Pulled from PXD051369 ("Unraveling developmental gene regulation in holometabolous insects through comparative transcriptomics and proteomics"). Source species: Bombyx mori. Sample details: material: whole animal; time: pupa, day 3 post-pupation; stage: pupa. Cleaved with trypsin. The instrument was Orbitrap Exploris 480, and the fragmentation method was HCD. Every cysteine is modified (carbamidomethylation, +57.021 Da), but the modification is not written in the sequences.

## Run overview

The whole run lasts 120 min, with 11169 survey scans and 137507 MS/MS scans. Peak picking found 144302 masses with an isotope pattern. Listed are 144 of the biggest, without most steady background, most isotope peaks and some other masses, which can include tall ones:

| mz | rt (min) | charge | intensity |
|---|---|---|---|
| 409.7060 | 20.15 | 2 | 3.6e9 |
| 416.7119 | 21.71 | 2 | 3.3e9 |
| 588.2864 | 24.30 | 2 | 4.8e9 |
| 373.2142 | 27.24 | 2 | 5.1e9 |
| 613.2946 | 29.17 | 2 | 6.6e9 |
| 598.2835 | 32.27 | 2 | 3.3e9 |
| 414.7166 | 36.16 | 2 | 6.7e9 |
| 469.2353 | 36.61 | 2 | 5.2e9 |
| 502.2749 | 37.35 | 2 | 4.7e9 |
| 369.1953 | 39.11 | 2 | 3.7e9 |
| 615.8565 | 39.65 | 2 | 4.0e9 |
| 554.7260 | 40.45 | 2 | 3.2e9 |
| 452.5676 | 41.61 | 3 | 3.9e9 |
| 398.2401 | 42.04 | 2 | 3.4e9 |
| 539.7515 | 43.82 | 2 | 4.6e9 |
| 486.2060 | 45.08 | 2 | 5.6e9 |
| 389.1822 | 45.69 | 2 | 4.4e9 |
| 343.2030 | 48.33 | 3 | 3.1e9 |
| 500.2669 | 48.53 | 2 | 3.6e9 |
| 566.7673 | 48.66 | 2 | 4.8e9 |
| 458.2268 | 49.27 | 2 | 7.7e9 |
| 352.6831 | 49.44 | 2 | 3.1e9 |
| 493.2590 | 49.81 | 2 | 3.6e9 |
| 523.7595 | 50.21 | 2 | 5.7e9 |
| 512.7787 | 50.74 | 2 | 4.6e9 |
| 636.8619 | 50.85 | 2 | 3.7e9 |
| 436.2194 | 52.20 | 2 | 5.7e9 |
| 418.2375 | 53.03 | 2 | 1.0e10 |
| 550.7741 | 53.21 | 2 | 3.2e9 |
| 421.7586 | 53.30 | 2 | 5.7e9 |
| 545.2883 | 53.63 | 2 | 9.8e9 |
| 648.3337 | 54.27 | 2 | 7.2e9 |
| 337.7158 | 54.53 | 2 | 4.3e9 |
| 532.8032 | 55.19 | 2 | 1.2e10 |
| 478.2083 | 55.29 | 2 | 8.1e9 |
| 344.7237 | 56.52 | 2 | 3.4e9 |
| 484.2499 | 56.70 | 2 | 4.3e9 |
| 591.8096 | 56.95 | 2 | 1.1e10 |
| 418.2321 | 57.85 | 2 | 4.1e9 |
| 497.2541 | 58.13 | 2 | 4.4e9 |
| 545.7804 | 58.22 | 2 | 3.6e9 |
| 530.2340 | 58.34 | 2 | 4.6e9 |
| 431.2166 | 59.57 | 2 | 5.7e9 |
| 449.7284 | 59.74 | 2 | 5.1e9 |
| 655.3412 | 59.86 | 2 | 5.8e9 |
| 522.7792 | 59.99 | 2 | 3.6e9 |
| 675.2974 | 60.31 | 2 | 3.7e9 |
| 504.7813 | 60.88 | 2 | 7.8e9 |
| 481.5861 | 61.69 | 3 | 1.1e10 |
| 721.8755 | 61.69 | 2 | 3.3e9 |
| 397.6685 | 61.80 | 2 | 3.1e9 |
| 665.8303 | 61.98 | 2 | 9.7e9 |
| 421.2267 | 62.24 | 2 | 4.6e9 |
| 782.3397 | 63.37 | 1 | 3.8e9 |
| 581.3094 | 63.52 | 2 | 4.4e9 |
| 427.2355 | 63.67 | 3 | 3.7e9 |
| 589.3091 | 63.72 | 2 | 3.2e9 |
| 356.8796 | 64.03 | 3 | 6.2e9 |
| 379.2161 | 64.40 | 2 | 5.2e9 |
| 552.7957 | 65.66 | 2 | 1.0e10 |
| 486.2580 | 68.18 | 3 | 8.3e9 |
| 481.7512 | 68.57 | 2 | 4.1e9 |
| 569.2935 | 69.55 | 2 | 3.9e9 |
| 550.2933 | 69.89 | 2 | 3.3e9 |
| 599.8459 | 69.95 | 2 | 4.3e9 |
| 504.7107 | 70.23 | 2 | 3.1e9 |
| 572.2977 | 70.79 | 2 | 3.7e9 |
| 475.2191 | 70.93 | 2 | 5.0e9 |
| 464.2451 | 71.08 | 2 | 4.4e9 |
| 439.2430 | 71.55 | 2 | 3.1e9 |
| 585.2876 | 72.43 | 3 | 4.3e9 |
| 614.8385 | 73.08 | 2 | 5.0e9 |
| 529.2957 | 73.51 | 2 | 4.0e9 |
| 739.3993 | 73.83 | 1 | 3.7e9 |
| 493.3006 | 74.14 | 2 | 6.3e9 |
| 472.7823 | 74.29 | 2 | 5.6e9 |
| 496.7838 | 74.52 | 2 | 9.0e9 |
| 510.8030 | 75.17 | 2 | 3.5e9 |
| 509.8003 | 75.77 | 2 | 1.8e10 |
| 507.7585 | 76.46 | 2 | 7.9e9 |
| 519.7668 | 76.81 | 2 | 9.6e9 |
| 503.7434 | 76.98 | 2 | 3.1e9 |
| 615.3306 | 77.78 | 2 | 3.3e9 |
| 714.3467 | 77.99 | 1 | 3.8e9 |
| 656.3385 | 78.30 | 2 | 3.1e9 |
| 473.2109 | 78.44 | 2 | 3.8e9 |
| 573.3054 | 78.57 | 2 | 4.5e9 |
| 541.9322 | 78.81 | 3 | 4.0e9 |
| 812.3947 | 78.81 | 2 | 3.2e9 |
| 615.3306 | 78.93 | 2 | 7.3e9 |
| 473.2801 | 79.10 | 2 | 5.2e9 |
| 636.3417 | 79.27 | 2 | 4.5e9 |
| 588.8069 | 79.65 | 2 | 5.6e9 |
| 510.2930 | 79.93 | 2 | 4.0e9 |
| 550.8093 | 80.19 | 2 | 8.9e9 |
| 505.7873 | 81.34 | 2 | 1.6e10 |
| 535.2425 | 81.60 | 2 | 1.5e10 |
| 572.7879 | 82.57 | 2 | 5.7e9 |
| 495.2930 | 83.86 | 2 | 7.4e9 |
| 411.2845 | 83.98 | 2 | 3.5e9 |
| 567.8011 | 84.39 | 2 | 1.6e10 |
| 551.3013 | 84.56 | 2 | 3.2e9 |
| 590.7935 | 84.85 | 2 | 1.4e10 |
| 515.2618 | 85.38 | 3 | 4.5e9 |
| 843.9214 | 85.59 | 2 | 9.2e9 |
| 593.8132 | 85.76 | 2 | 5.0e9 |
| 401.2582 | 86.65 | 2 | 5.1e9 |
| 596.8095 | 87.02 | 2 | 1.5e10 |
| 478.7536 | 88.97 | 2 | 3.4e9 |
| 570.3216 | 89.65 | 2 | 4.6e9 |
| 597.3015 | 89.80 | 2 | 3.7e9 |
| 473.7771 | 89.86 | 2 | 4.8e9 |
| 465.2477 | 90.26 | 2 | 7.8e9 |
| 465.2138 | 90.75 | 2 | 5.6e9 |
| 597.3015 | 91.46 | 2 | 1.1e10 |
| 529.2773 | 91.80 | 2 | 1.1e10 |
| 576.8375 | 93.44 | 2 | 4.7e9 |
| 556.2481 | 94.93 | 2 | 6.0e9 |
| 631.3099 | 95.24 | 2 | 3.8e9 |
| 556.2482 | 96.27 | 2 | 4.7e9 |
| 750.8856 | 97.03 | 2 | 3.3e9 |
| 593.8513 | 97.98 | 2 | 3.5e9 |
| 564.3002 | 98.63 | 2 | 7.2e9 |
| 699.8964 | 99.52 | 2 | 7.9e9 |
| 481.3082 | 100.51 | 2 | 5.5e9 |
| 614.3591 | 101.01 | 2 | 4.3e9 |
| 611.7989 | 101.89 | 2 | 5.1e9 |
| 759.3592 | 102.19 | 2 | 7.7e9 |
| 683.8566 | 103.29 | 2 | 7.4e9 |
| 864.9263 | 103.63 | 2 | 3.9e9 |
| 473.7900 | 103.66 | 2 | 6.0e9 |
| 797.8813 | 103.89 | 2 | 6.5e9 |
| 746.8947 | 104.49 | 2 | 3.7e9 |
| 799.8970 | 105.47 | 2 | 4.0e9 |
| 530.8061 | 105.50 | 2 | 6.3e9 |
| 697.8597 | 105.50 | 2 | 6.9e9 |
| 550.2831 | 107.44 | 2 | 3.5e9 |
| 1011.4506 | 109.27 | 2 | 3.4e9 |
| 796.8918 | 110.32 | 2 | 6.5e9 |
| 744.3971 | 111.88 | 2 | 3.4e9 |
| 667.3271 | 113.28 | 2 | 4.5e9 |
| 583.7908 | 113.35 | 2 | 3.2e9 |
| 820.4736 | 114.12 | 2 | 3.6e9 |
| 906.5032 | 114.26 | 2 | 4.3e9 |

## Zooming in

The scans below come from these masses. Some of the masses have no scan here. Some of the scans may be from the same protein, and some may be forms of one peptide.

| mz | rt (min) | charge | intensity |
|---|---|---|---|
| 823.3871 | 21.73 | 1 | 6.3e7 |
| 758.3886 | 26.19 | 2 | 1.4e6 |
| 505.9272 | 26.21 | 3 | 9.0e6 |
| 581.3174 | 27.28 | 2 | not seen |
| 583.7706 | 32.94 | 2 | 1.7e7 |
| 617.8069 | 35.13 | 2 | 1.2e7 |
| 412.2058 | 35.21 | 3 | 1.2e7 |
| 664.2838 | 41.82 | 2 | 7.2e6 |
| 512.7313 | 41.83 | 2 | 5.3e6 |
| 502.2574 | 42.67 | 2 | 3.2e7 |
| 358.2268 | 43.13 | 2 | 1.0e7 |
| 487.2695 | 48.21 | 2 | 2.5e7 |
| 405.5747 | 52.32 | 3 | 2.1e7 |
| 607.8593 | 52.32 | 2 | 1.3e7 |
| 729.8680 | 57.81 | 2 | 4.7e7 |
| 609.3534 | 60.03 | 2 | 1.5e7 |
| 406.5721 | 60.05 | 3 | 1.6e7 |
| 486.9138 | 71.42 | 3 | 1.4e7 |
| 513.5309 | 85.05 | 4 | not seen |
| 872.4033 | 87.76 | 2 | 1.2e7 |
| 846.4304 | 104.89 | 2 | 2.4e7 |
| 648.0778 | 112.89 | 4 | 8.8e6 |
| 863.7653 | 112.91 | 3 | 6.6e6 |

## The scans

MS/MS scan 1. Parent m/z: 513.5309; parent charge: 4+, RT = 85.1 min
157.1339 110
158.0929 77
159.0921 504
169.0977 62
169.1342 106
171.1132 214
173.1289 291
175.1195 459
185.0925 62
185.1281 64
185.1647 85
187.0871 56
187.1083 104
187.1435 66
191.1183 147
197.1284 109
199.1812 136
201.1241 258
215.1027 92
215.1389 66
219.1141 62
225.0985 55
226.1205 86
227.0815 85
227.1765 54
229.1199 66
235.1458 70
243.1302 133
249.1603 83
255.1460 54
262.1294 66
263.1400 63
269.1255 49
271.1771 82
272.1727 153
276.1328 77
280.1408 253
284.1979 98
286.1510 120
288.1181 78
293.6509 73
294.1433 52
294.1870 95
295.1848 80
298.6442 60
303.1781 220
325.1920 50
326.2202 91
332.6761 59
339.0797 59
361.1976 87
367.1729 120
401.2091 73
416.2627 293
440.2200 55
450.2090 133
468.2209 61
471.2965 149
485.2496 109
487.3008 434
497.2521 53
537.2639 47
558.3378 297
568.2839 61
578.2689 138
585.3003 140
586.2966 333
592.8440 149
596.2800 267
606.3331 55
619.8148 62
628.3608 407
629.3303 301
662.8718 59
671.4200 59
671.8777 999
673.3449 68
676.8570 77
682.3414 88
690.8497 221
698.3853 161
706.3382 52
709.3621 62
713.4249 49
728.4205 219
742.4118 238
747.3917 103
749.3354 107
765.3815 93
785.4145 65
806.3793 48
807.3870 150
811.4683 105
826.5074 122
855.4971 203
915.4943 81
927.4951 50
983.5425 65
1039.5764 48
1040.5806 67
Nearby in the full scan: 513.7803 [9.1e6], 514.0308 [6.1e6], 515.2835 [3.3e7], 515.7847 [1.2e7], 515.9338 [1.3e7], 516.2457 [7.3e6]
Assignments:
m/z 175.1195: y1 +R
m/z 303.1781: y2 +Q
m/z 416.2627: y3 +L
m/z 487.3008: y4 +A
m/z 558.3378: y5 +A
m/z 671.4200: y6 +L
m/z 915.4943: y8 +DE
m/z 592.8440: y10(2+) +LR
m/z 628.3608: y11(2+) +A
m/z 671.8777: y12(2+) +S
m/z 728.4205: y13(2+) +L
m/z 280.1408: b3 +AAH
m/z 367.1729: b4 +S
m/z 468.2209: b5 +T
m/z 596.2800: b6 +Q
m/z 298.6442: b6(2+)
m/z 709.3621: b7 +L
m/z 690.8497: b13(2+)
m/z 747.3917: b14(2+) +L
m/z 158.0929: y1-NH3
m/z 286.1510: y2-NH3
m/z 662.8718: y12-H2O(2+)
m/z 262.1294: b3-H2O
m/z 450.2090: b5-H2O
m/z 578.2689: b6-H2O
m/z 682.3414: b13-NH3(2+)
m/z 568.2839: a6
m/z 157.1339: internal AL-CO
m/z 173.1289: internal LS-CO
m/z 185.1281: internal AL
m/z 201.1241: internal LS
m/z 225.0985: internal HS
Best match: AAHSTQLSALRDELAALQR [99%]
Source protein: Kinesin-like protein (100144600, A1E129)

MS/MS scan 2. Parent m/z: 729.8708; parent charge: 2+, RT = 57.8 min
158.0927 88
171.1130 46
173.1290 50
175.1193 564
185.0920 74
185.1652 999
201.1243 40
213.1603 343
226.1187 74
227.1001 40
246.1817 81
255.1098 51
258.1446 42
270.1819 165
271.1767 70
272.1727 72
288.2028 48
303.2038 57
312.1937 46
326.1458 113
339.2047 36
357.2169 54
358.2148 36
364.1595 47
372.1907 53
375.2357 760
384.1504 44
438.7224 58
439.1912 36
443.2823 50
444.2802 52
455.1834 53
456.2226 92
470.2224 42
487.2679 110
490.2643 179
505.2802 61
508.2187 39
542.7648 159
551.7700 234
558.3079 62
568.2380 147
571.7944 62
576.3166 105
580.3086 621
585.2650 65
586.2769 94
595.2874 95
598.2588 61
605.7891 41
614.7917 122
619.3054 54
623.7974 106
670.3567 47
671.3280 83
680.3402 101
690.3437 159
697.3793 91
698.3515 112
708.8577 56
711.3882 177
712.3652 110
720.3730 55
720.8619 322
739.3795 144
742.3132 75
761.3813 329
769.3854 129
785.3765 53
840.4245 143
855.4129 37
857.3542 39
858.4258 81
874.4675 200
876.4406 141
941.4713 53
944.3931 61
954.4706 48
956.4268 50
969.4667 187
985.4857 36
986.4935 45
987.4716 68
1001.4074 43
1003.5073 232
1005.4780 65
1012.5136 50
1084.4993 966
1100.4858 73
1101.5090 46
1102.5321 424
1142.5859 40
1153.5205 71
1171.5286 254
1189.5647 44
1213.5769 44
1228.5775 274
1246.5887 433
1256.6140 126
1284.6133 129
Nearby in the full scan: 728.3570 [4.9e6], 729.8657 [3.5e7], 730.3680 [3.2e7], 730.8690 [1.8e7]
Assignments:
m/z 175.1193: y1 +R
m/z 288.2028: y2 +I
m/z 375.2357: y3 +S
m/z 490.2643: y4 +D
m/z 619.3054: y5 +E
m/z 690.3437: y6 +A
m/z 761.3813: y7 +A
m/z 874.4675: y8 +I
m/z 1003.5073: y9 +E
m/z 580.3086: y10(2+) +R
m/z 185.0920: b2 +[Acetyl]-AA
m/z 456.2226: b4 +DR
m/z 585.2650: b5 +E
m/z 698.3515: b6 +I
m/z 769.3854: b7 +A
m/z 840.4245: b8 +A
m/z 969.4667: b9 +E
m/z 1084.4993: b10 +D
m/z 1171.5286: b11 +S
m/z 1284.6133: b12 +I
m/z 158.0927: y1-NH3
m/z 271.1767: y2-NH3
m/z 372.1907: y7-H2O(2+)
m/z 1142.5859: y10-NH3
m/z 571.7944: y10-NH3(2+)
m/z 439.1912: b4-NH3
m/z 568.2380: b5-NH3
m/z 680.3402: b6-H2O
m/z 1153.5205: b11-H2O
m/z 670.3567: a6
m/z 941.4713: a9
m/z 1256.6140: a12
m/z 720.8619: precursor-H2O(2+)
m/z 173.1290: internal SI-CO
m/z 201.1243: internal SI
Best match: [Acetyl]-AADREIAAEDSIR [90%]
Source protein: Kinesin-like protein (100144600, A1E129)

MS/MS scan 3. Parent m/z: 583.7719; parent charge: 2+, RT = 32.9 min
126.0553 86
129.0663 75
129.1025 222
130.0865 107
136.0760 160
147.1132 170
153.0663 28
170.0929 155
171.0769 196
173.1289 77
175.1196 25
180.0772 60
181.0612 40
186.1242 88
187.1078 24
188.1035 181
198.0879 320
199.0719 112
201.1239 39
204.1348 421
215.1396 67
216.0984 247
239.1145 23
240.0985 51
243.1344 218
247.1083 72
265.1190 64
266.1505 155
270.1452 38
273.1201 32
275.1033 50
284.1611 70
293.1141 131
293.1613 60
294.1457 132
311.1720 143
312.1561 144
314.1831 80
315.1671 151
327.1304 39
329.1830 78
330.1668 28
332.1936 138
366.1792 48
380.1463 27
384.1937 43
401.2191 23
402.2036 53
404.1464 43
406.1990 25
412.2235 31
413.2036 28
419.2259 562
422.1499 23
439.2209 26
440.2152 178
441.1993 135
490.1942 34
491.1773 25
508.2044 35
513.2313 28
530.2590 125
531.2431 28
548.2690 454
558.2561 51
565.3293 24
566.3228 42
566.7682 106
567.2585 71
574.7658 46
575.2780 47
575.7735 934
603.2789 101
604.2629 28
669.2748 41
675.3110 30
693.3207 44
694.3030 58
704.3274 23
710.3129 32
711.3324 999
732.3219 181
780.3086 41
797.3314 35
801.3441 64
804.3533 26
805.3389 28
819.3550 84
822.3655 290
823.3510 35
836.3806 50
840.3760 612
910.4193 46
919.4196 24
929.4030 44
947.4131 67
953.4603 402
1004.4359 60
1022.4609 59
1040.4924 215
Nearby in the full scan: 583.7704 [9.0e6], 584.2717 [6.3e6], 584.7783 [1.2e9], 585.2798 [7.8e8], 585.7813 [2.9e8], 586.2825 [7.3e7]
Assignments:
m/z 147.1132: y1 +K
m/z 439.2209: y3 +YE
m/z 669.2748: y5 +DD
m/z 797.3314: y6 +Q
m/z 910.4193: y7 +L
m/z 129.1025: y1-H2O
m/z 130.0865: y1-NH3
m/z 780.3086: y6-NH3
m/z 239.1145: b2-H2O
m/z 240.0985: b2-NH3
m/z 710.3129: b6-H2O
m/z 574.7658: precursor-H2O(2+)
m/z 136.0760: Imm-Y
Best match: QQLQDDYEK [90%]
Source protein: Kinesin-like protein (100144600, A1E129)

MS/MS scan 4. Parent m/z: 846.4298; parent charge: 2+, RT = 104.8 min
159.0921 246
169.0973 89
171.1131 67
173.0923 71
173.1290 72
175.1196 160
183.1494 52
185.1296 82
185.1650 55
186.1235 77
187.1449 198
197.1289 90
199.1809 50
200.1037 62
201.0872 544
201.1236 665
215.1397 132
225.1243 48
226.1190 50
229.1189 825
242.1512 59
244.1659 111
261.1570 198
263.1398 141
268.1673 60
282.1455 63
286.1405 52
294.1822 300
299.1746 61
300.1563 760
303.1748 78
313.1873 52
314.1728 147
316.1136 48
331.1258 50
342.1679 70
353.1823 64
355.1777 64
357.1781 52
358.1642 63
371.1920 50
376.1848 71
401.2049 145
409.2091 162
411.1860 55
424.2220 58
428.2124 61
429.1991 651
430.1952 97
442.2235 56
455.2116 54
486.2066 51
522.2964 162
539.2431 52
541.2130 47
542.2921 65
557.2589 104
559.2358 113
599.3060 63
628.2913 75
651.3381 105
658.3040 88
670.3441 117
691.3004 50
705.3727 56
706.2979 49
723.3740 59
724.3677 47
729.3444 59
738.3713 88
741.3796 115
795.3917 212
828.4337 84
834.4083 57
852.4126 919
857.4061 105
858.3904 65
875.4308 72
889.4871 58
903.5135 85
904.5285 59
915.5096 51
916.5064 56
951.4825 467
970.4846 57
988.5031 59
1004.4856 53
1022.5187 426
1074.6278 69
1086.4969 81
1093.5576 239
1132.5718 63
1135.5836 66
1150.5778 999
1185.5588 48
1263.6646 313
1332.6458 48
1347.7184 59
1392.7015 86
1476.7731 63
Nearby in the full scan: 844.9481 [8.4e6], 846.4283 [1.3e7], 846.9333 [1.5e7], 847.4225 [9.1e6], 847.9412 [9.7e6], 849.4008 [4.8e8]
Assignments:
m/z 294.1822: y2 +FK
m/z 409.2091: y3 +D
m/z 522.2964: y4 +L
m/z 651.3381: y5 +E
m/z 738.3713: y6 +S
m/z 795.3917: y7 +G
m/z 852.4126: y8 +G
m/z 951.4825: y9 +V
m/z 1022.5187: y10 +A
m/z 1093.5576: y11 +A
m/z 1150.5778: y12 +G
m/z 1263.6646: y13 +I
m/z 1392.7015: y14 +E
m/z 229.1189: b2 +DL
m/z 300.1563: b3 +A
m/z 429.1991: b4 +E
m/z 599.3060: b6 +IG
m/z 670.3441: b7 +A
m/z 741.3796: b8 +A
m/z 834.4083: y8-H2O
m/z 1132.5718: y12-H2O
m/z 282.1455: b3-H2O
m/z 411.1860: b4-H2O
m/z 723.3740: b8-H2O
m/z 201.1236: a2
m/z 401.2049: a4
m/z 171.1131: internal IG
m/z 173.0923: internal AE-CO
m/z 185.1296: internal LA
m/z 200.1037: internal GAA
m/z 201.0872: internal AE
m/z 242.1512: internal IGA
m/z 299.1746: internal GAAV
m/z 313.1873: internal IGAA
m/z 314.1728: internal LAE
m/z 331.1258: internal GGSE
m/z 358.1642: internal ELD
m/z 371.1920: internal AEIG
Best match: DLAEIGAAVGGSELDFK [99%]
Source protein: Kinesin-like protein (100144600, A1E129)

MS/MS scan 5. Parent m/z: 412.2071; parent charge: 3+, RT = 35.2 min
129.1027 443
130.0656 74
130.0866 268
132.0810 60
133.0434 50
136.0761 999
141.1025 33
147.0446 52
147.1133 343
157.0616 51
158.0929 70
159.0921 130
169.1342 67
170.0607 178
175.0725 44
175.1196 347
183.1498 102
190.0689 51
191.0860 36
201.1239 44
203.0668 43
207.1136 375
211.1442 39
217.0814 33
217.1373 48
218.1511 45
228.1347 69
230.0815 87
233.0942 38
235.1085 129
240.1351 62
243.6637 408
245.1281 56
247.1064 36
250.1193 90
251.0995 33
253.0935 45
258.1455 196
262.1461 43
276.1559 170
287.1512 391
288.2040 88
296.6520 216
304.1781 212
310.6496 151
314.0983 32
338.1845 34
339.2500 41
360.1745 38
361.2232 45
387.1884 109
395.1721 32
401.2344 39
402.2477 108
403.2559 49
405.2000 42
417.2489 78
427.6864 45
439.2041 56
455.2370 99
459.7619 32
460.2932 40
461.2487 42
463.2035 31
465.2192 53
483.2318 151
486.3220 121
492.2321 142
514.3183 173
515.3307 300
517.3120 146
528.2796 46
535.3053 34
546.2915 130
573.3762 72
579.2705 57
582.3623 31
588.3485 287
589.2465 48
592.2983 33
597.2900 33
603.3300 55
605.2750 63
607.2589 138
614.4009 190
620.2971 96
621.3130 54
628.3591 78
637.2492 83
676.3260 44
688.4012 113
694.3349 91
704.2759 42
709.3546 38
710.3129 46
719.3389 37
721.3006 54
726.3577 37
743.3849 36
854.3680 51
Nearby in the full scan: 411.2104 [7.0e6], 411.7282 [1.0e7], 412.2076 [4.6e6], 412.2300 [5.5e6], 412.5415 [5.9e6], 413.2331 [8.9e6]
Assignments:
m/z 147.1133: y1 +K
m/z 276.1559: y2 +E
m/z 405.2000: y3 +E
m/z 492.2321: y4 +S
m/z 607.2589: y5 +D
m/z 721.3006: y6 +N
m/z 304.1781: b2 +FR
m/z 401.2344: b3 +P
m/z 514.3183: b4 +L
m/z 628.3591: b5 +N
m/z 743.3849: b6 +D
m/z 129.1027: y1-H2O
m/z 130.0866: y1-NH3
m/z 258.1455: y2-H2O
m/z 387.1884: y3-H2O
m/z 589.2465: y5-H2O
m/z 704.2759: y6-NH3
m/z 287.1512: b2-NH3
m/z 726.3577: b6-NH3
m/z 486.3220: a4
Best match: FRPLNDSEEK [99%]
Source protein: Kinesin-like protein (100144600, A1E129)
Another precursor seems to contribute: AYAGVVSR (2+, m/z 411.73): y1 175.1196, b2 235.1085, y3 361.2232, y4 460.2932, y5 517.3120, y6 588.3485

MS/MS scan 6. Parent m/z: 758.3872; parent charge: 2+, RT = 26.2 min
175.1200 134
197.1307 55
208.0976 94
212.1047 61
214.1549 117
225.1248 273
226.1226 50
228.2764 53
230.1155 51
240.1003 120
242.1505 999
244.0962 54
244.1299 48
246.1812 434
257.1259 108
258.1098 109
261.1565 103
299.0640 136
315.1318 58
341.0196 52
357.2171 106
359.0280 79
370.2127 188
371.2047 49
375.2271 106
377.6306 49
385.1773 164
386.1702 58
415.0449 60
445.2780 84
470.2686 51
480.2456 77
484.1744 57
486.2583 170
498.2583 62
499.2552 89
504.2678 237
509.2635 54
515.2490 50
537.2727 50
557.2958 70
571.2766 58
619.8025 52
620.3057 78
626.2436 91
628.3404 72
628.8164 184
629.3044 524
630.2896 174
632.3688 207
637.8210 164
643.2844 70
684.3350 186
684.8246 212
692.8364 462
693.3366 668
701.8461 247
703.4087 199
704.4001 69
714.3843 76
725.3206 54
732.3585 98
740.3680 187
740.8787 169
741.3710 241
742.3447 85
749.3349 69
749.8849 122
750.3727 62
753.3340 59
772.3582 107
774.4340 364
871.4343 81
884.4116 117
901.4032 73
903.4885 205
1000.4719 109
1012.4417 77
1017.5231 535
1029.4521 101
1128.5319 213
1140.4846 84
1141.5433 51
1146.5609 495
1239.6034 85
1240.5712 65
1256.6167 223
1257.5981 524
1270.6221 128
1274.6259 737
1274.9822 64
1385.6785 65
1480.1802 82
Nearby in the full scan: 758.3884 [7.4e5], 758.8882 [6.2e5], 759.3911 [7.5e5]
Assignments:
m/z 246.1812: y2 +VK
m/z 375.2271: y3 +E
m/z 504.2678: y4 +E
m/z 632.3688: y5 +K
m/z 703.4087: y6 +A
m/z 774.4340: y7 +A
m/z 903.4885: y8 +E
m/z 1017.5231: y9 +N
m/z 509.2635: y9(2+)
m/z 1146.5609: y10 +E
m/z 1274.6259: y11 +Q
m/z 637.8210: y11(2+)
m/z 701.8461: y12(2+) +Q
m/z 242.1505: b2 +IQ
m/z 370.2127: b3 +Q
m/z 499.2552: b4 +E
m/z 742.3447: b6 +NE
m/z 884.4116: b8 +AA
m/z 1141.5433: b10 +KE
m/z 571.2766: b10(2+)
m/z 357.2171: y3-H2O
m/z 486.2583: y4-H2O
m/z 1128.5319: y10-H2O
m/z 1256.6167: y11-H2O
m/z 1257.5981: y11-NH3
m/z 628.8164: y11-H2O(2+)
m/z 629.3044: y11-NH3(2+)
m/z 1385.6785: y12-NH3
m/z 692.8364: y12-H2O(2+)
m/z 693.3366: y12-NH3(2+)
m/z 225.1248: b2-NH3
m/z 725.3206: b6-NH3
m/z 214.1549: a2
m/z 749.8849: precursor-NH3(2+)
m/z 230.1155: internal QE-CO
m/z 240.1003: internal QE-H2O
m/z 257.1259: internal QQ
m/z 258.1098: internal QE
m/z 315.1318: internal NEA
m/z 386.1702: internal QQE
Best match: IQQENEAAKEEVK [99%]
Source protein: Kinesin-like protein (100144600, A1E129)

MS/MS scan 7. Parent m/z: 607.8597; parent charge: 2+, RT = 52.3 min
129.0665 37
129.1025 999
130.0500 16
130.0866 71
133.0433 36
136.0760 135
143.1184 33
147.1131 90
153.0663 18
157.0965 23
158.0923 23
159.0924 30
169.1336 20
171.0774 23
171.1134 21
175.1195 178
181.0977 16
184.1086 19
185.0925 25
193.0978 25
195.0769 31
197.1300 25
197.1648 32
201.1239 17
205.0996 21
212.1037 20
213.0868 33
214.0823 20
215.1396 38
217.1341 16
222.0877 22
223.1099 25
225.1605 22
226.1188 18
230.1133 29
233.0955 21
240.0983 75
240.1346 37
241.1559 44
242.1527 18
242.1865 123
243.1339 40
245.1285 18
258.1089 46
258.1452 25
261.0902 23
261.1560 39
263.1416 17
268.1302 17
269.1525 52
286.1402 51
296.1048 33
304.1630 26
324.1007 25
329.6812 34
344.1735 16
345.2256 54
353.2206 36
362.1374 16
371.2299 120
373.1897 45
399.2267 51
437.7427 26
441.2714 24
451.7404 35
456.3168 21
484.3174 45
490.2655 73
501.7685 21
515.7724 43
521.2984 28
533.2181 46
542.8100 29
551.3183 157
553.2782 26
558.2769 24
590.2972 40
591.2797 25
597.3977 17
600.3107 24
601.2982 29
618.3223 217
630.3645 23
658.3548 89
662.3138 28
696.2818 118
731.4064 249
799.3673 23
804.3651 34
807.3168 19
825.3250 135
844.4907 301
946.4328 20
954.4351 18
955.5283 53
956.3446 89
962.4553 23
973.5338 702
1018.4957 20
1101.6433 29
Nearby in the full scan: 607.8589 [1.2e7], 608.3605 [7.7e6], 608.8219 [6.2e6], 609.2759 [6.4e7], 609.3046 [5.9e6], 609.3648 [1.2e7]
Assignments:
m/z 175.1195: y1 +R
m/z 304.1630: y2 +E
m/z 490.2655: y4 +SV
m/z 618.3223: y5 +Q
m/z 731.4064: y6 +I
m/z 844.4907: y7 +L
m/z 973.5338: y8 +E
m/z 551.3183: y9(2+) +K
m/z 242.1865: b2 +LK
m/z 371.2299: b3 +E
m/z 484.3174: b4 +L
m/z 597.3977: b5 +I
m/z 158.0923: y1-NH3
m/z 600.3107: y5-H2O
m/z 601.2982: y5-NH3
m/z 955.5283: y8-H2O
m/z 542.8100: y9-NH3(2+)
m/z 225.1605: b2-NH3
m/z 353.2206: b3-H2O
m/z 456.3168: a4
Best match: LKELIQSVER [99%]
Source protein: Kinesin-like protein (100144600, A1E129)

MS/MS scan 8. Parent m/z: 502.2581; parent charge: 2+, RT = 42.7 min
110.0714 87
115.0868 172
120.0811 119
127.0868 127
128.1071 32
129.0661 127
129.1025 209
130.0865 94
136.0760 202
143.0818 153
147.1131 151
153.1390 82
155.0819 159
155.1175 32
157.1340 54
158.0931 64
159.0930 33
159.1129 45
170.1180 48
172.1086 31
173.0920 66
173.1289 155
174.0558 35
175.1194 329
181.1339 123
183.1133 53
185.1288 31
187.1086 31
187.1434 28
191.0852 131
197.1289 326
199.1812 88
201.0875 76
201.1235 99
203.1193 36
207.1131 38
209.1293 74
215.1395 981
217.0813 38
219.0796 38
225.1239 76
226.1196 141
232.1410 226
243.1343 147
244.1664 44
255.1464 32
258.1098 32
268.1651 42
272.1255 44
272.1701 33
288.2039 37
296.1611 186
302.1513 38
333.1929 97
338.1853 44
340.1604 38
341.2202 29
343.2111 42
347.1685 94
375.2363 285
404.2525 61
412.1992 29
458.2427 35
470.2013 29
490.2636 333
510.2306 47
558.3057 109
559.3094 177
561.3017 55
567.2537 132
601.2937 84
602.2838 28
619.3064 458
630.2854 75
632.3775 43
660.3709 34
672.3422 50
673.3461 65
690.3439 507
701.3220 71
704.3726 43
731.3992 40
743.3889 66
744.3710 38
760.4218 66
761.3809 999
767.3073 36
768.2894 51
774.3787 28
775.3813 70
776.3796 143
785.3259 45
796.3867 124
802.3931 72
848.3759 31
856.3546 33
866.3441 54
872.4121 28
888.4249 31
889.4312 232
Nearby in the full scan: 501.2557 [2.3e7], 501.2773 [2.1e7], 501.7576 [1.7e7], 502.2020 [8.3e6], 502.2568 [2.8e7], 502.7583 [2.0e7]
Compared with scan 2, the neutral mass is about 455.23 Da lighter. Recurring here: that scan's y1, y2, y3, y4, y5, y6 and y7.
Assignments:
m/z 175.1194: y1 +R
m/z 288.2039: y2 +I
m/z 375.2363: y3 +S
m/z 490.2636: y4 +D
m/z 619.3064: y5 +E
m/z 690.3439: y6 +A
m/z 761.3809: y7 +A
m/z 243.1343: b2 +EI
m/z 158.0931: y1-NH3
m/z 601.2937: y5-H2O
m/z 602.2838: y5-NH3
m/z 225.1239: b2-H2O
m/z 296.1611: b3-H2O
m/z 215.1395: a2
m/z 115.0868: internal AA-CO
m/z 143.0818: internal AA
m/z 157.1340: internal IA-CO
m/z 173.0920: internal AE-CO
m/z 173.1289: internal SI-CO
m/z 183.1133: internal SI-H2O
m/z 185.1288: internal IA
m/z 201.0875: internal AE
m/z 201.1235: internal SI
m/z 272.1255: internal AAE
Best match: EIAAEDSIR [99%]
Source protein: Kinesin-like protein (100144600, A1E129)

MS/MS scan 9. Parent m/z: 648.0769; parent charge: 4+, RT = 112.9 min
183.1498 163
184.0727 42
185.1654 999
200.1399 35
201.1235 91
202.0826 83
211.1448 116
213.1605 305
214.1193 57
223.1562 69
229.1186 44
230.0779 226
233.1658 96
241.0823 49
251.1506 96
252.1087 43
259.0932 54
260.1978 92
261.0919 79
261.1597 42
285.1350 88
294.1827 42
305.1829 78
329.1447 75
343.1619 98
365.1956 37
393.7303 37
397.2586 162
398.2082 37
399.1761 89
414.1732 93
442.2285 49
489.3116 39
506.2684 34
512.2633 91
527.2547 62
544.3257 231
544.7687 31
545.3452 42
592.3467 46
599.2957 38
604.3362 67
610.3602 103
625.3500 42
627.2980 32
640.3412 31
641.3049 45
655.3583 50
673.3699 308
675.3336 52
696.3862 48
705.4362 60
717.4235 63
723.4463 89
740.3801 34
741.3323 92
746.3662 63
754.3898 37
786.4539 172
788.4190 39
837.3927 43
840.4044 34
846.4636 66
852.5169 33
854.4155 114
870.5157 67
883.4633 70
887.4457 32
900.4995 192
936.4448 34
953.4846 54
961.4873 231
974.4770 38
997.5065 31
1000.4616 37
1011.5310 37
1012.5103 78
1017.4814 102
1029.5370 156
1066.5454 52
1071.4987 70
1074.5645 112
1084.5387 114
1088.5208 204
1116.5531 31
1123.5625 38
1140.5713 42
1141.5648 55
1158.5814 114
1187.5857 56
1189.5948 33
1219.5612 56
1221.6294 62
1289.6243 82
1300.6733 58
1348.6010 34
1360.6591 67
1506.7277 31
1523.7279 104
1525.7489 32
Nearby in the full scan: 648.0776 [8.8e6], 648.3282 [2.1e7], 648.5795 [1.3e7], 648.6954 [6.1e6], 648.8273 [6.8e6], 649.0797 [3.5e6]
Assignments:
m/z 260.1978: y2 +IK
m/z 397.2586: y3 +H
m/z 544.3257: y4 +F
m/z 673.3699: y5 +E
m/z 786.4539: y6 +L
m/z 393.7303: y6(2+)
m/z 900.4995: y7 +N
m/z 1029.5370: y8 +E
m/z 1158.5814: y9 +E
m/z 1289.6243: y10 +M
m/z 1360.6591: y11 +A
m/z 1523.7279: y12 +Y
m/z 887.4457: y14(2+) +HI
m/z 213.1605: b2 +IV
m/z 442.2285: b4 +ND
m/z 953.4846: b8
m/z 1300.6733: b11 +IYA
m/z 655.3583: y5-H2O
m/z 883.4633: y7-NH3
m/z 1011.5310: y8-H2O
m/z 1012.5103: y8-NH3
m/z 506.2684: y8-H2O(2+)
m/z 1140.5713: y9-H2O
m/z 1141.5648: y9-NH3
m/z 1088.5208: b18-NH3(2+)
m/z 185.1654: a2
m/z 201.1235: internal DI-CO
m/z 202.0826: internal ND-CO
m/z 214.1193: internal VN
m/z 223.1562: internal HI-CO
m/z 229.1186: internal DI
m/z 230.0779: internal ND
m/z 233.1658: internal IF-CO
m/z 241.0823: internal EE-H2O
m/z 251.1506: internal HI
m/z 252.1087: internal NH
m/z 259.0932: internal EE
m/z 261.0919: internal ME
m/z 261.1597: internal IF
m/z 285.1350: internal FH
m/z 329.1447: internal VND
m/z 343.1619: internal NDI
m/z 365.1956: internal NHI
m/z 399.1761: internal FNH
m/z 512.2633: internal IFNH
Best match: IVNDIFNHIYAMEENLEFHIK [99%]
Source protein: Kinesin-like protein (100144600, A1E129)
Another precursor seems to contribute: EKAPAIIFIDELDAIGTK (3+, m/z 648.70): y3 305.1829, y6 604.3362, b6 610.3602, b7 723.4463, y8 846.4636, b8 870.5157, y9 961.4873, y10 1074.5645

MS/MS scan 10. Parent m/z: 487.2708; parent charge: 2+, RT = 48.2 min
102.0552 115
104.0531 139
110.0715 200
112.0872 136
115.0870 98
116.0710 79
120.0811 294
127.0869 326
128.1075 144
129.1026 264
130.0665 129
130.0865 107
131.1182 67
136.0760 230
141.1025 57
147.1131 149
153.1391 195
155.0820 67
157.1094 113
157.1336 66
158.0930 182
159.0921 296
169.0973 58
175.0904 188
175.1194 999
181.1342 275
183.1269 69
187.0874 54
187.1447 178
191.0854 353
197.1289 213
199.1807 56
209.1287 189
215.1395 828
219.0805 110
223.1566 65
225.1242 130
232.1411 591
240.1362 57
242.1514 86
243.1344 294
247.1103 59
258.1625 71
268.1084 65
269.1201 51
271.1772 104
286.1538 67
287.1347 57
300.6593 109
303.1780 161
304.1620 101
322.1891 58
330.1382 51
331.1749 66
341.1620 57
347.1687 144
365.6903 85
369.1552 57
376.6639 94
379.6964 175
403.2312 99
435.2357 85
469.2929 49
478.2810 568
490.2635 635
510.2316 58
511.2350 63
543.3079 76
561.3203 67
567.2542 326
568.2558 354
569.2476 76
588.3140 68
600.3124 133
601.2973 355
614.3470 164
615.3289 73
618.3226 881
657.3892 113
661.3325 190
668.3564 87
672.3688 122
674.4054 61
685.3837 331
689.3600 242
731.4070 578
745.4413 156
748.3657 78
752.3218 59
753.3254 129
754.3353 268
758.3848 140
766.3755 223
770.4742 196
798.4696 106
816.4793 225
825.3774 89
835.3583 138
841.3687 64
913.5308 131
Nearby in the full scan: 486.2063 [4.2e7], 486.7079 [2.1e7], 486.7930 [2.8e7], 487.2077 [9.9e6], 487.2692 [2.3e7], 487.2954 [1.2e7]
Compared with scan 7, the neutral mass is about 241.18 Da lighter. Shared peaks include scan 7's y1, y2, y4, y5 and y6. Shifted by that mass: that scan's b4 to 243.1344 (b2 here).
Assignments:
m/z 175.1194: y1 +R
m/z 304.1620: y2 +E
m/z 403.2312: y3 +V
m/z 490.2635: y4 +S
m/z 618.3226: y5 +Q
m/z 731.4070: y6 +I
m/z 243.1344: b2 +EL
m/z 157.1094: y1-H2O
m/z 158.0930: y1-NH3
m/z 286.1538: y2-H2O
m/z 287.1347: y2-NH3
m/z 600.3124: y5-H2O
m/z 601.2973: y5-NH3
m/z 300.6593: y5-H2O(2+)
m/z 225.1242: b2-H2O
m/z 102.0552: a1
m/z 215.1395: a2
m/z 112.0872: Imm-R-NH3
Best match: ELIQSVER [95%]
Source protein: Kinesin-like protein (100144600, A1E129)
Another precursor seems to contribute: RAALMAAIR (2+, m/z 486.79): b5 543.3079, y5 561.3203, b6 614.3470, y6 674.4054, b7 685.3837, y7 745.4413, b8 798.4696, y8 816.4793

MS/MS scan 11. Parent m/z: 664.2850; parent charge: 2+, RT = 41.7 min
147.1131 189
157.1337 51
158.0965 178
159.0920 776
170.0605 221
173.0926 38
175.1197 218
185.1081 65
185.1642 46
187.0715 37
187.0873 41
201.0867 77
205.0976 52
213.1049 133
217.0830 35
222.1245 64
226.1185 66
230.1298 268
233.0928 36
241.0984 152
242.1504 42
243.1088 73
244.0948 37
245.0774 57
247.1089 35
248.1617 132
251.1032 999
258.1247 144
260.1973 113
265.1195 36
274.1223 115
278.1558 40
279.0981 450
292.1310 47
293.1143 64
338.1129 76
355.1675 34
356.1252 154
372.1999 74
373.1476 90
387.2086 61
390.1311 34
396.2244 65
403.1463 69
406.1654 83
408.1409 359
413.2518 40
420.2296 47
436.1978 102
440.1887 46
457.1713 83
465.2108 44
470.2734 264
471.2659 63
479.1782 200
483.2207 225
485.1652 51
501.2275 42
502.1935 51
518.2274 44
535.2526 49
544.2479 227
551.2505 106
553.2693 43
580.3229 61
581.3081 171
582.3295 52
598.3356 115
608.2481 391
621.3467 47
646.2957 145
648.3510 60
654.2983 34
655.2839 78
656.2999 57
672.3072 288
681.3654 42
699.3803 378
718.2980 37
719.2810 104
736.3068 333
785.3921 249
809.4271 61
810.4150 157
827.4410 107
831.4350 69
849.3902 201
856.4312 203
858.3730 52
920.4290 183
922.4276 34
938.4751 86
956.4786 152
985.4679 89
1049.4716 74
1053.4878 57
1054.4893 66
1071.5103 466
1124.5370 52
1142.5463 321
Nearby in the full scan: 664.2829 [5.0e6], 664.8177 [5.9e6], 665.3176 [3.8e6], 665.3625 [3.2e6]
Assignments:
m/z 175.1197: y1 +R
m/z 436.1978: y3 +M[Oxidation]N
m/z 608.2481: y5 +GD
m/z 736.3068: y6 +Q
m/z 849.3902: y7 +L
m/z 920.4290: y8 +A
m/z 1049.4716: y9 +E
m/z 279.0981: b2 +DY
m/z 408.1409: b3 +E
m/z 479.1782: b4 +A
m/z 372.1999: y3-CH4SO
m/z 544.2479: y5-CH4SO
m/z 672.3072: y6-CH4SO
m/z 718.2980: y6-H2O
m/z 719.2810: y6-NH3
m/z 785.3921: y7-CH4SO
m/z 856.4312: y8-CH4SO
m/z 985.4679: y9-CH4SO
m/z 390.1311: b3-H2O
m/z 251.1032: a2
m/z 655.2839: precursor-H2O(2+)
Best match: DYEALQGDM[Oxidation]NR [99%]
Source protein: Kinesin-like protein (100144600, A1E129)

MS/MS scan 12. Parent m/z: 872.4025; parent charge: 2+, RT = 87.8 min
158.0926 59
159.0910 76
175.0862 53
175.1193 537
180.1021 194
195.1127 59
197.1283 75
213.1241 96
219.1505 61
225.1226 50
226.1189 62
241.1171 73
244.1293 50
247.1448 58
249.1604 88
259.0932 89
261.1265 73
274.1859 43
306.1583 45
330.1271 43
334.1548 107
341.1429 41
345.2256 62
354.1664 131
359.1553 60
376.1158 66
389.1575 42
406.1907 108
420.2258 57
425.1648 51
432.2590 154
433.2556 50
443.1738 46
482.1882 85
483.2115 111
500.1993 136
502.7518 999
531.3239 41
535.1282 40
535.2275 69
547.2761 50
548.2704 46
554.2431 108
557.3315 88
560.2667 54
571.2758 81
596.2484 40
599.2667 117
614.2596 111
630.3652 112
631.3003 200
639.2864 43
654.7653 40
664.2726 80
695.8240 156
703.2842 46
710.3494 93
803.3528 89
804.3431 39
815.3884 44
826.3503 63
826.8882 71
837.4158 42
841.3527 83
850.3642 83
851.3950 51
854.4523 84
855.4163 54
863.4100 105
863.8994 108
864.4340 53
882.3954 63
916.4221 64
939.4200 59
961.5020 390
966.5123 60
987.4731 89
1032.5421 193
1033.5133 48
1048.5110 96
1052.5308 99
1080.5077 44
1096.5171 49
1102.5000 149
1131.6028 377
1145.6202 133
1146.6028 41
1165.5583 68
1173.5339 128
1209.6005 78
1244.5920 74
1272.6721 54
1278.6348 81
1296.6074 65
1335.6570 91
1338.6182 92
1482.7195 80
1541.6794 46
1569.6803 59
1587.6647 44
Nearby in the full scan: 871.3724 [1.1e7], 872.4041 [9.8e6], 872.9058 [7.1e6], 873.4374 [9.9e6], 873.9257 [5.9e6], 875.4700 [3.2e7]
Assignments:
m/z 175.1193: y1 +R
m/z 406.1907: y3 +CA
m/z 535.2275: y4 +E
m/z 664.2726: y5 +E
m/z 502.7518: y8(2+) +ALR
m/z 560.2667: y9(2+) +D
m/z 631.3003: y11(2+) +AA
m/z 695.8240: y12(2+) +E
m/z 225.1226: b2 +[Gln->pyro-Glu]-QL
m/z 354.1664: b3 +E
m/z 483.2115: b4 +E
m/z 554.2431: b5 +A
m/z 1338.6182: b12
m/z 1569.6803: b14 +CA
m/z 158.0926: y1-NH3
m/z 389.1575: y3-NH3
m/z 803.3528: y6-NH3
m/z 916.4221: y7-NH3
m/z 987.4731: y8-NH3
m/z 1102.5000: y9-NH3
m/z 1173.5339: y10-NH3
m/z 1244.5920: y11-NH3
m/z 197.1283: a2
m/z 863.4100: precursor-H2O(2+)
m/z 863.8994: precursor-NH3(2+)
m/z 330.1271: internal EEA
Best match: [Gln->pyro-Glu]-QLEEAADALREECAR [99%]
Source protein: Kinesin-like protein (100144600, A1E129)

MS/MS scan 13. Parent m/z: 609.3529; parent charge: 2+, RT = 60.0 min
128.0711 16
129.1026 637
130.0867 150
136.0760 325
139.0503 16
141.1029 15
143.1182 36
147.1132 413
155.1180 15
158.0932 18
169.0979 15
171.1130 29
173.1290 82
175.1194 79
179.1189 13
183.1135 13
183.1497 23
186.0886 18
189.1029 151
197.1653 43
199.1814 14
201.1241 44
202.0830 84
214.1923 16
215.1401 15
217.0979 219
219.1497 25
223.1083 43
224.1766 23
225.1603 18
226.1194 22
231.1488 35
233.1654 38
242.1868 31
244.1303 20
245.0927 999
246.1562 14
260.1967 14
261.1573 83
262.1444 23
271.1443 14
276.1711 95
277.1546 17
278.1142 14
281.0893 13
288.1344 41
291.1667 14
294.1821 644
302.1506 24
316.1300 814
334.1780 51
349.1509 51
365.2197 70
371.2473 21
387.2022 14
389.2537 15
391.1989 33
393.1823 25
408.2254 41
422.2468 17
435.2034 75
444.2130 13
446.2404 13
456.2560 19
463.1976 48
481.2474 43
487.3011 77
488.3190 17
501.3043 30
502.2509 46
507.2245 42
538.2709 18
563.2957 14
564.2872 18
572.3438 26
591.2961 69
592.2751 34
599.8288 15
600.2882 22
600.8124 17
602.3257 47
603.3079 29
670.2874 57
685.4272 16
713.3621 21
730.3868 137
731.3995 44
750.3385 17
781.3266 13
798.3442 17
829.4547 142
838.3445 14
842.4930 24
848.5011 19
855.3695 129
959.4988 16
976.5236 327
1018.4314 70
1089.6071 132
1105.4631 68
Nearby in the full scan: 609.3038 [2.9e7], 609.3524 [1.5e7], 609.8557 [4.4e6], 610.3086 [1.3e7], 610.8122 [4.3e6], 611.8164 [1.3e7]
Assignments:
m/z 175.1194: y1 +R
m/z 246.1562: y2 +A
m/z 487.3011: y4 +LQ
m/z 602.3257: y5 +D
m/z 730.3868: y6 +Q
m/z 829.4547: y7 +V
m/z 976.5236: y8 +F
m/z 1089.6071: y9 +L
m/z 242.1868: b2 +KL
m/z 389.2537: b3 +F
m/z 488.3190: b4 +V
m/z 158.0932: y1-NH3
m/z 713.3621: y6-NH3
m/z 959.4988: y8-NH3
m/z 224.1766: b2-H2O
m/z 225.1603: b2-NH3
m/z 371.2473: b3-H2O
m/z 214.1923: a2
Best match: KLFVQDLQAR [99%]
Source protein: Kinesin-like protein (100144600, A1E129)

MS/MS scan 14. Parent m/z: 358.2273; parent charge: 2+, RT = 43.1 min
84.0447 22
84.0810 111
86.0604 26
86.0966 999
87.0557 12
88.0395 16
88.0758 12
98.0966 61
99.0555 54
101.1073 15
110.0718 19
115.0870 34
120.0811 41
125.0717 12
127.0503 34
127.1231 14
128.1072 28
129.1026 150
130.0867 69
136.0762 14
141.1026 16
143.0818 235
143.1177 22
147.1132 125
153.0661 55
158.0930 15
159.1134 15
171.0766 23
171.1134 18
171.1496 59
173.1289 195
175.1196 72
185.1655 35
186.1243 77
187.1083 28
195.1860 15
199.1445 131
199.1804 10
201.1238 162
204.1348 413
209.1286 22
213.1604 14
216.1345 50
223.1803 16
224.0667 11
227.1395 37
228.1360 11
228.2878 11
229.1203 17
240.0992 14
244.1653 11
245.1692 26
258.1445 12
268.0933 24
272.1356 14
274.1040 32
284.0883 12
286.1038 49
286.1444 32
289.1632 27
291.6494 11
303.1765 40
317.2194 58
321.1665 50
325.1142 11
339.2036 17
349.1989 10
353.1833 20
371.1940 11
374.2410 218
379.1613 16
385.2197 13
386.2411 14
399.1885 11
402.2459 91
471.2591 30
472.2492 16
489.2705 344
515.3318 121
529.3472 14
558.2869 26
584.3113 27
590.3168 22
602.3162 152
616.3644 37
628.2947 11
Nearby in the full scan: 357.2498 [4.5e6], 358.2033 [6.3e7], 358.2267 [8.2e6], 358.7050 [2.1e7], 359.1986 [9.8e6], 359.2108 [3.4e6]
Assignments: nothing assigned
Best match: unassigned

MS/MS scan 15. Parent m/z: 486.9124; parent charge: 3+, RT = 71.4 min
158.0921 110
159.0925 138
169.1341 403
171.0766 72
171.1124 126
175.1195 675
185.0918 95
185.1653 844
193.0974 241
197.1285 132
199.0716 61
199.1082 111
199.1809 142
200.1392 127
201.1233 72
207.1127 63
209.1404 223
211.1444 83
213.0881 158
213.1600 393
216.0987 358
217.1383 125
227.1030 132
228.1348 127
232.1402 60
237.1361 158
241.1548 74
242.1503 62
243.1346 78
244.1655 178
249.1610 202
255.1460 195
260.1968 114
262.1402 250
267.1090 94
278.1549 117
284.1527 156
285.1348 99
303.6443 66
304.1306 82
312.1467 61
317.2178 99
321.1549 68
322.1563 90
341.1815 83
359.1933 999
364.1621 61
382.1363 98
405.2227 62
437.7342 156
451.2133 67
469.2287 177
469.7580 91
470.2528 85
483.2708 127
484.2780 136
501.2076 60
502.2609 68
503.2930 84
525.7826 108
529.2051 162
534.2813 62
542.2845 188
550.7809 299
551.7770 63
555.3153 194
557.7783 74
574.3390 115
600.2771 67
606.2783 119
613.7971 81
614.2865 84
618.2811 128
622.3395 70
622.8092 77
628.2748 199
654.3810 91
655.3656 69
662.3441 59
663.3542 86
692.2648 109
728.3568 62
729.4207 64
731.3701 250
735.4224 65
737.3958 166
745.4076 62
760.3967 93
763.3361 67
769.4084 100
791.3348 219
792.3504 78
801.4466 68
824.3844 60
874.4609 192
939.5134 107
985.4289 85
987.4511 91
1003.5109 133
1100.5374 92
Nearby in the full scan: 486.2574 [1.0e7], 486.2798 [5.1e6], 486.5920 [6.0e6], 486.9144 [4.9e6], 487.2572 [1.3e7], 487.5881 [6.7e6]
The same neutral mass as scan 2, at another charge, but 14 min later. Shared peaks include that scan's b2, y1, y8 and y9.
Assignments:
m/z 175.1195: y1 +R
m/z 874.4609: y8
m/z 437.7342: y8(2+)
m/z 1003.5109: y9 +E
m/z 502.2609: y9(2+)
m/z 185.0918: b2 +[Acetyl]-AA
m/z 158.0921: y1-NH3
Best match: [Acetyl]-AADREIAAEDSIR [70%]
Source protein: Kinesin-like protein (100144600, A1E129), if the peptide is right

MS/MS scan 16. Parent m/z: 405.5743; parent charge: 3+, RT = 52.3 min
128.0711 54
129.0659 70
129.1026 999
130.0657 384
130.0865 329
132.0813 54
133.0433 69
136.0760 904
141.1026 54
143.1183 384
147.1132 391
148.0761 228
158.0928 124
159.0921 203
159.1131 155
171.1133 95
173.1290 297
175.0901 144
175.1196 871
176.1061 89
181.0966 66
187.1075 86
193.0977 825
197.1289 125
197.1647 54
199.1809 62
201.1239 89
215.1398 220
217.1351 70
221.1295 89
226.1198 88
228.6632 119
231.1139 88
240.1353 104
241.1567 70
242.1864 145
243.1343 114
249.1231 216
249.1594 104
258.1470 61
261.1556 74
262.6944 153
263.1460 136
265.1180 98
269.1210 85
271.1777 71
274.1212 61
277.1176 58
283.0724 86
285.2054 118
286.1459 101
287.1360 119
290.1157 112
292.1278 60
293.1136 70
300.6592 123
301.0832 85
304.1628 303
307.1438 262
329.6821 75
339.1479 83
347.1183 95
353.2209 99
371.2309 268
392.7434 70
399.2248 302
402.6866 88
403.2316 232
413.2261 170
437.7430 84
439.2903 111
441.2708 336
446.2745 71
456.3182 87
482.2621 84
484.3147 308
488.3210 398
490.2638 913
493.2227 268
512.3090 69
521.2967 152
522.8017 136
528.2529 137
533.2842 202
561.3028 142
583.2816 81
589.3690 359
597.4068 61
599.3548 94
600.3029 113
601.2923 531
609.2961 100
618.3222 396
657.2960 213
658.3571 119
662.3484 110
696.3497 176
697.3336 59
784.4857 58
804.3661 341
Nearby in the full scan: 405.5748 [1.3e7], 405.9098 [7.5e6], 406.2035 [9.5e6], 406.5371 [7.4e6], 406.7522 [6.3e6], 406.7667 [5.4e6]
The same neutral mass as scan 7, at another charge and at about the same time. Recurring here: that scan's b2, b3, b4, y1, y2, y4 and y5.
Assignments:
m/z 175.1196: y1 +R
m/z 304.1628: y2 +E
m/z 403.2316: y3 +V
m/z 490.2638: y4 +S
m/z 618.3222: y5 +Q
m/z 242.1864: b2 +LK
m/z 371.2309: b3 +E
m/z 484.3147: b4 +L
m/z 158.0928: y1-NH3
m/z 287.1360: y2-NH3
m/z 601.2923: y5-NH3
m/z 300.6592: y5-H2O(2+)
m/z 353.2209: b3-H2O
m/z 456.3182: a4
Best match: LKELIQSVER [99%]
Source protein: Kinesin-like protein (100144600, A1E129)
Another precursor seems to contribute: IEGIFEDHTR (3+, m/z 406.20): b2 243.1343, y3 413.2261, y4 528.2529, y5 657.2960, y6 804.3661

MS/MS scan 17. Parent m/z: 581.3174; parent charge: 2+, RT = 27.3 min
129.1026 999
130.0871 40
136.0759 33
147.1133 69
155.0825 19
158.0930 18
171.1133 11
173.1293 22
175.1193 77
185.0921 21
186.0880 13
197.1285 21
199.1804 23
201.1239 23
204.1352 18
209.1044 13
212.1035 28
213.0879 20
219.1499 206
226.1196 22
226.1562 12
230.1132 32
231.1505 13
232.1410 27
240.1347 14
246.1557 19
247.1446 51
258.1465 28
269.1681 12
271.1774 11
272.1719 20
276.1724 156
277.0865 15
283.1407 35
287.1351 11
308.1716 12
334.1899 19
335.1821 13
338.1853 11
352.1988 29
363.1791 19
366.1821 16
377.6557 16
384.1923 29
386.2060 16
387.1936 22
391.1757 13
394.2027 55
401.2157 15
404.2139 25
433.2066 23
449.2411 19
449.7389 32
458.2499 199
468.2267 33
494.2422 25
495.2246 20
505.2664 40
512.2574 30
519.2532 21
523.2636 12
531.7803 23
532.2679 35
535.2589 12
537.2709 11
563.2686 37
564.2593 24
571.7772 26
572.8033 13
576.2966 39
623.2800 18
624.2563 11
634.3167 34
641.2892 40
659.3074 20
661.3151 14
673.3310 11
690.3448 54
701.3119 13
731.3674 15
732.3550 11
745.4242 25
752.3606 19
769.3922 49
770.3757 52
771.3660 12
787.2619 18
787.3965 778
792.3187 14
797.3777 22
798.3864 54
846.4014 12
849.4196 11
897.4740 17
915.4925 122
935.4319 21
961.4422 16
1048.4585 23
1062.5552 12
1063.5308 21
Assignments:
m/z 147.1133: y1 +K
m/z 404.2139: y3 +QE
m/z 505.2664: y4 +T
m/z 576.2966: y5 +A
m/z 690.3448: y6 +N
m/z 787.3965: y7 +P
m/z 394.2027: y7(2+)
m/z 915.4925: y8 +K
m/z 458.2499: y8(2+)
m/z 1062.5552: y9 +F
m/z 531.7803: y9(2+)
m/z 247.1446: b2 +VF
m/z 129.1026: y1-H2O
m/z 130.0871: y1-NH3
m/z 258.1465: y2-H2O
m/z 386.2060: y3-H2O
m/z 387.1936: y3-NH3
m/z 769.3922: y7-H2O
m/z 770.3757: y7-NH3
m/z 897.4740: y8-H2O
m/z 449.2411: y8-H2O(2+)
m/z 449.7389: y8-NH3(2+)
m/z 219.1499: a2
m/z 572.8033: precursor-NH3(2+)
m/z 158.0930: internal NA-CO
m/z 186.0880: internal NA
m/z 212.1035: internal PN
m/z 226.1562: internal KP
m/z 230.1132: internal TQ
m/z 276.1724: internal FK
m/z 283.1407: internal PNA
m/z 287.1351: internal NAT
m/z 641.2892: internal PNATQE
Best match: VFKPNATQEK [99%]
Source protein: Kinesin-like protein (100144600, A1E129)

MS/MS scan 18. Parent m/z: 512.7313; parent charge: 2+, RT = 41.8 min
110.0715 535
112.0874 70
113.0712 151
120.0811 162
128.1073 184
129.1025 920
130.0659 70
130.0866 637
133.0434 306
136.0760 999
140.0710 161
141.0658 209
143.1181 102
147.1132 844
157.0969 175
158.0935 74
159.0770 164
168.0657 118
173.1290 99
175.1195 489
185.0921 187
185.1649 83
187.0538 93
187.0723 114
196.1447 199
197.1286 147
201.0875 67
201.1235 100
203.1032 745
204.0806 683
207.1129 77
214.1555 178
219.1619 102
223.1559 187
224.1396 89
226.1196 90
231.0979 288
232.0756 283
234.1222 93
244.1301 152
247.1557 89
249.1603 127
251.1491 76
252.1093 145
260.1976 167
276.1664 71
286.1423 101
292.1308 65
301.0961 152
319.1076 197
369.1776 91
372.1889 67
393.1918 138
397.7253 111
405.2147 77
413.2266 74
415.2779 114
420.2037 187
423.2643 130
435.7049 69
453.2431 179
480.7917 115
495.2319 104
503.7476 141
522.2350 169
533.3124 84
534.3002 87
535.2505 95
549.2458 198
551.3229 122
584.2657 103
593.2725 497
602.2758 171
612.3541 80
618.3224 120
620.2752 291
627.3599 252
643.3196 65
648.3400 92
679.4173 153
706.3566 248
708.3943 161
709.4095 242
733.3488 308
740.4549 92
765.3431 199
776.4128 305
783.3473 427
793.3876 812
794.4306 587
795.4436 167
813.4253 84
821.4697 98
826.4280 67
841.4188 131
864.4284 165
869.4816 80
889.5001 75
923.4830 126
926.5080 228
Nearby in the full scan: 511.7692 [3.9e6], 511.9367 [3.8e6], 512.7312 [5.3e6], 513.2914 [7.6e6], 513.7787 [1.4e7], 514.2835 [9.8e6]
Assignments:
m/z 175.1195: y1 +R
m/z 393.1918: y3 +SM
m/z 522.2350: y4 +E
m/z 593.2725: y5 +A
m/z 706.3566: y6 +L
m/z 793.3876: y7 +S
m/z 864.4284: y8 +A
m/z 232.0756: b2 +CA
m/z 319.1076: b3 +S
m/z 158.0935: y1-NH3
m/z 301.0961: b3-H2O
m/z 133.0434: a1
m/z 204.0806: a2
m/z 112.0874: Imm-R-NH3
Best match: CASLAESMR [99%]
Source protein: Kinesin-like protein (100144600, A1E129)
Another precursor seems to contribute: QLYAEGGMR (2+, m/z 512.75): b3 405.2147, y4 420.2037, y5 549.2458, y7 783.3473

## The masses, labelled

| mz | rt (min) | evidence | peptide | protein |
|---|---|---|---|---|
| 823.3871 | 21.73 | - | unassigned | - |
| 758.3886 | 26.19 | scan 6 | IQQENEAAKEEVK | Kinesin-like protein (A1E129) |
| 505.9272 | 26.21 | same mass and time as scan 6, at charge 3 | IQQENEAAKEEVK | Kinesin-like protein (A1E129) |
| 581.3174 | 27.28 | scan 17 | VFKPNATQEK | Kinesin-like protein (A1E129) |
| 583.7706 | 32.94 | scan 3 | QQLQDDYEK | Kinesin-like protein (A1E129) |
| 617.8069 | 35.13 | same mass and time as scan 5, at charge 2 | FRPLNDSEEK | Kinesin-like protein (A1E129) |
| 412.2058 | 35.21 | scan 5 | FRPLNDSEEK | Kinesin-like protein (A1E129) |
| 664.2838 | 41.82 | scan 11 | DYEALQGDM[Oxidation]NR | Kinesin-like protein (A1E129) |
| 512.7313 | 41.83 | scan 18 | CASLAESMR | Kinesin-like protein (A1E129) |
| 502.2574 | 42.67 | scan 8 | EIAAEDSIR | Kinesin-like protein (A1E129) |
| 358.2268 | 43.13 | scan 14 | unassigned | - |
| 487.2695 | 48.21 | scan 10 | ELIQSVER | Kinesin-like protein (A1E129) |
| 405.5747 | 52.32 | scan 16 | LKELIQSVER | Kinesin-like protein (A1E129) |
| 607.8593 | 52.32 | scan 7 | LKELIQSVER | Kinesin-like protein (A1E129) |
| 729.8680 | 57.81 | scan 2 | [Acetyl]-AADREIAAEDSIR | Kinesin-like protein (A1E129) |
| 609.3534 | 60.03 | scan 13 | KLFVQDLQAR | Kinesin-like protein (A1E129) |
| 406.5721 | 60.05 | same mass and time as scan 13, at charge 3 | KLFVQDLQAR | Kinesin-like protein (A1E129) |
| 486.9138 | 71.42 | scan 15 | [Acetyl]-AADREIAAEDSIR (uncertain) | Kinesin-like protein (A1E129), if the peptide is right |
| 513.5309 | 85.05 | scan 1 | AAHSTQLSALRDELAALQR | Kinesin-like protein (A1E129) |
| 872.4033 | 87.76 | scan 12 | [Gln->pyro-Glu]-QLEEAADALREECAR | Kinesin-like protein (A1E129) |
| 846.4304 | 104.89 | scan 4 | DLAEIGAAVGGSELDFK | Kinesin-like protein (A1E129) |
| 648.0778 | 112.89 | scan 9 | IVNDIFNHIYAMEENLEFHIK | Kinesin-like protein (A1E129) |
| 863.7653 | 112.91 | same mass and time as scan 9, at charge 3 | IVNDIFNHIYAMEENLEFHIK | Kinesin-like protein (A1E129) |

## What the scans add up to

- Scans 1, 2, 3, 4, 5, 6, 7, 8, 9, 10, 11, 12, 13, 16, 17 and 18: 15 peptides of Kinesin-like protein (100144600, A1E129). These scans cover residues 2-14, 19-28, 58-67, 118-138, 470-493, 565-581, 650-658, 666-680, 710-728, 745-753, 765-774 and 801-810 of its 964 residues. Scan 15 may belong here too.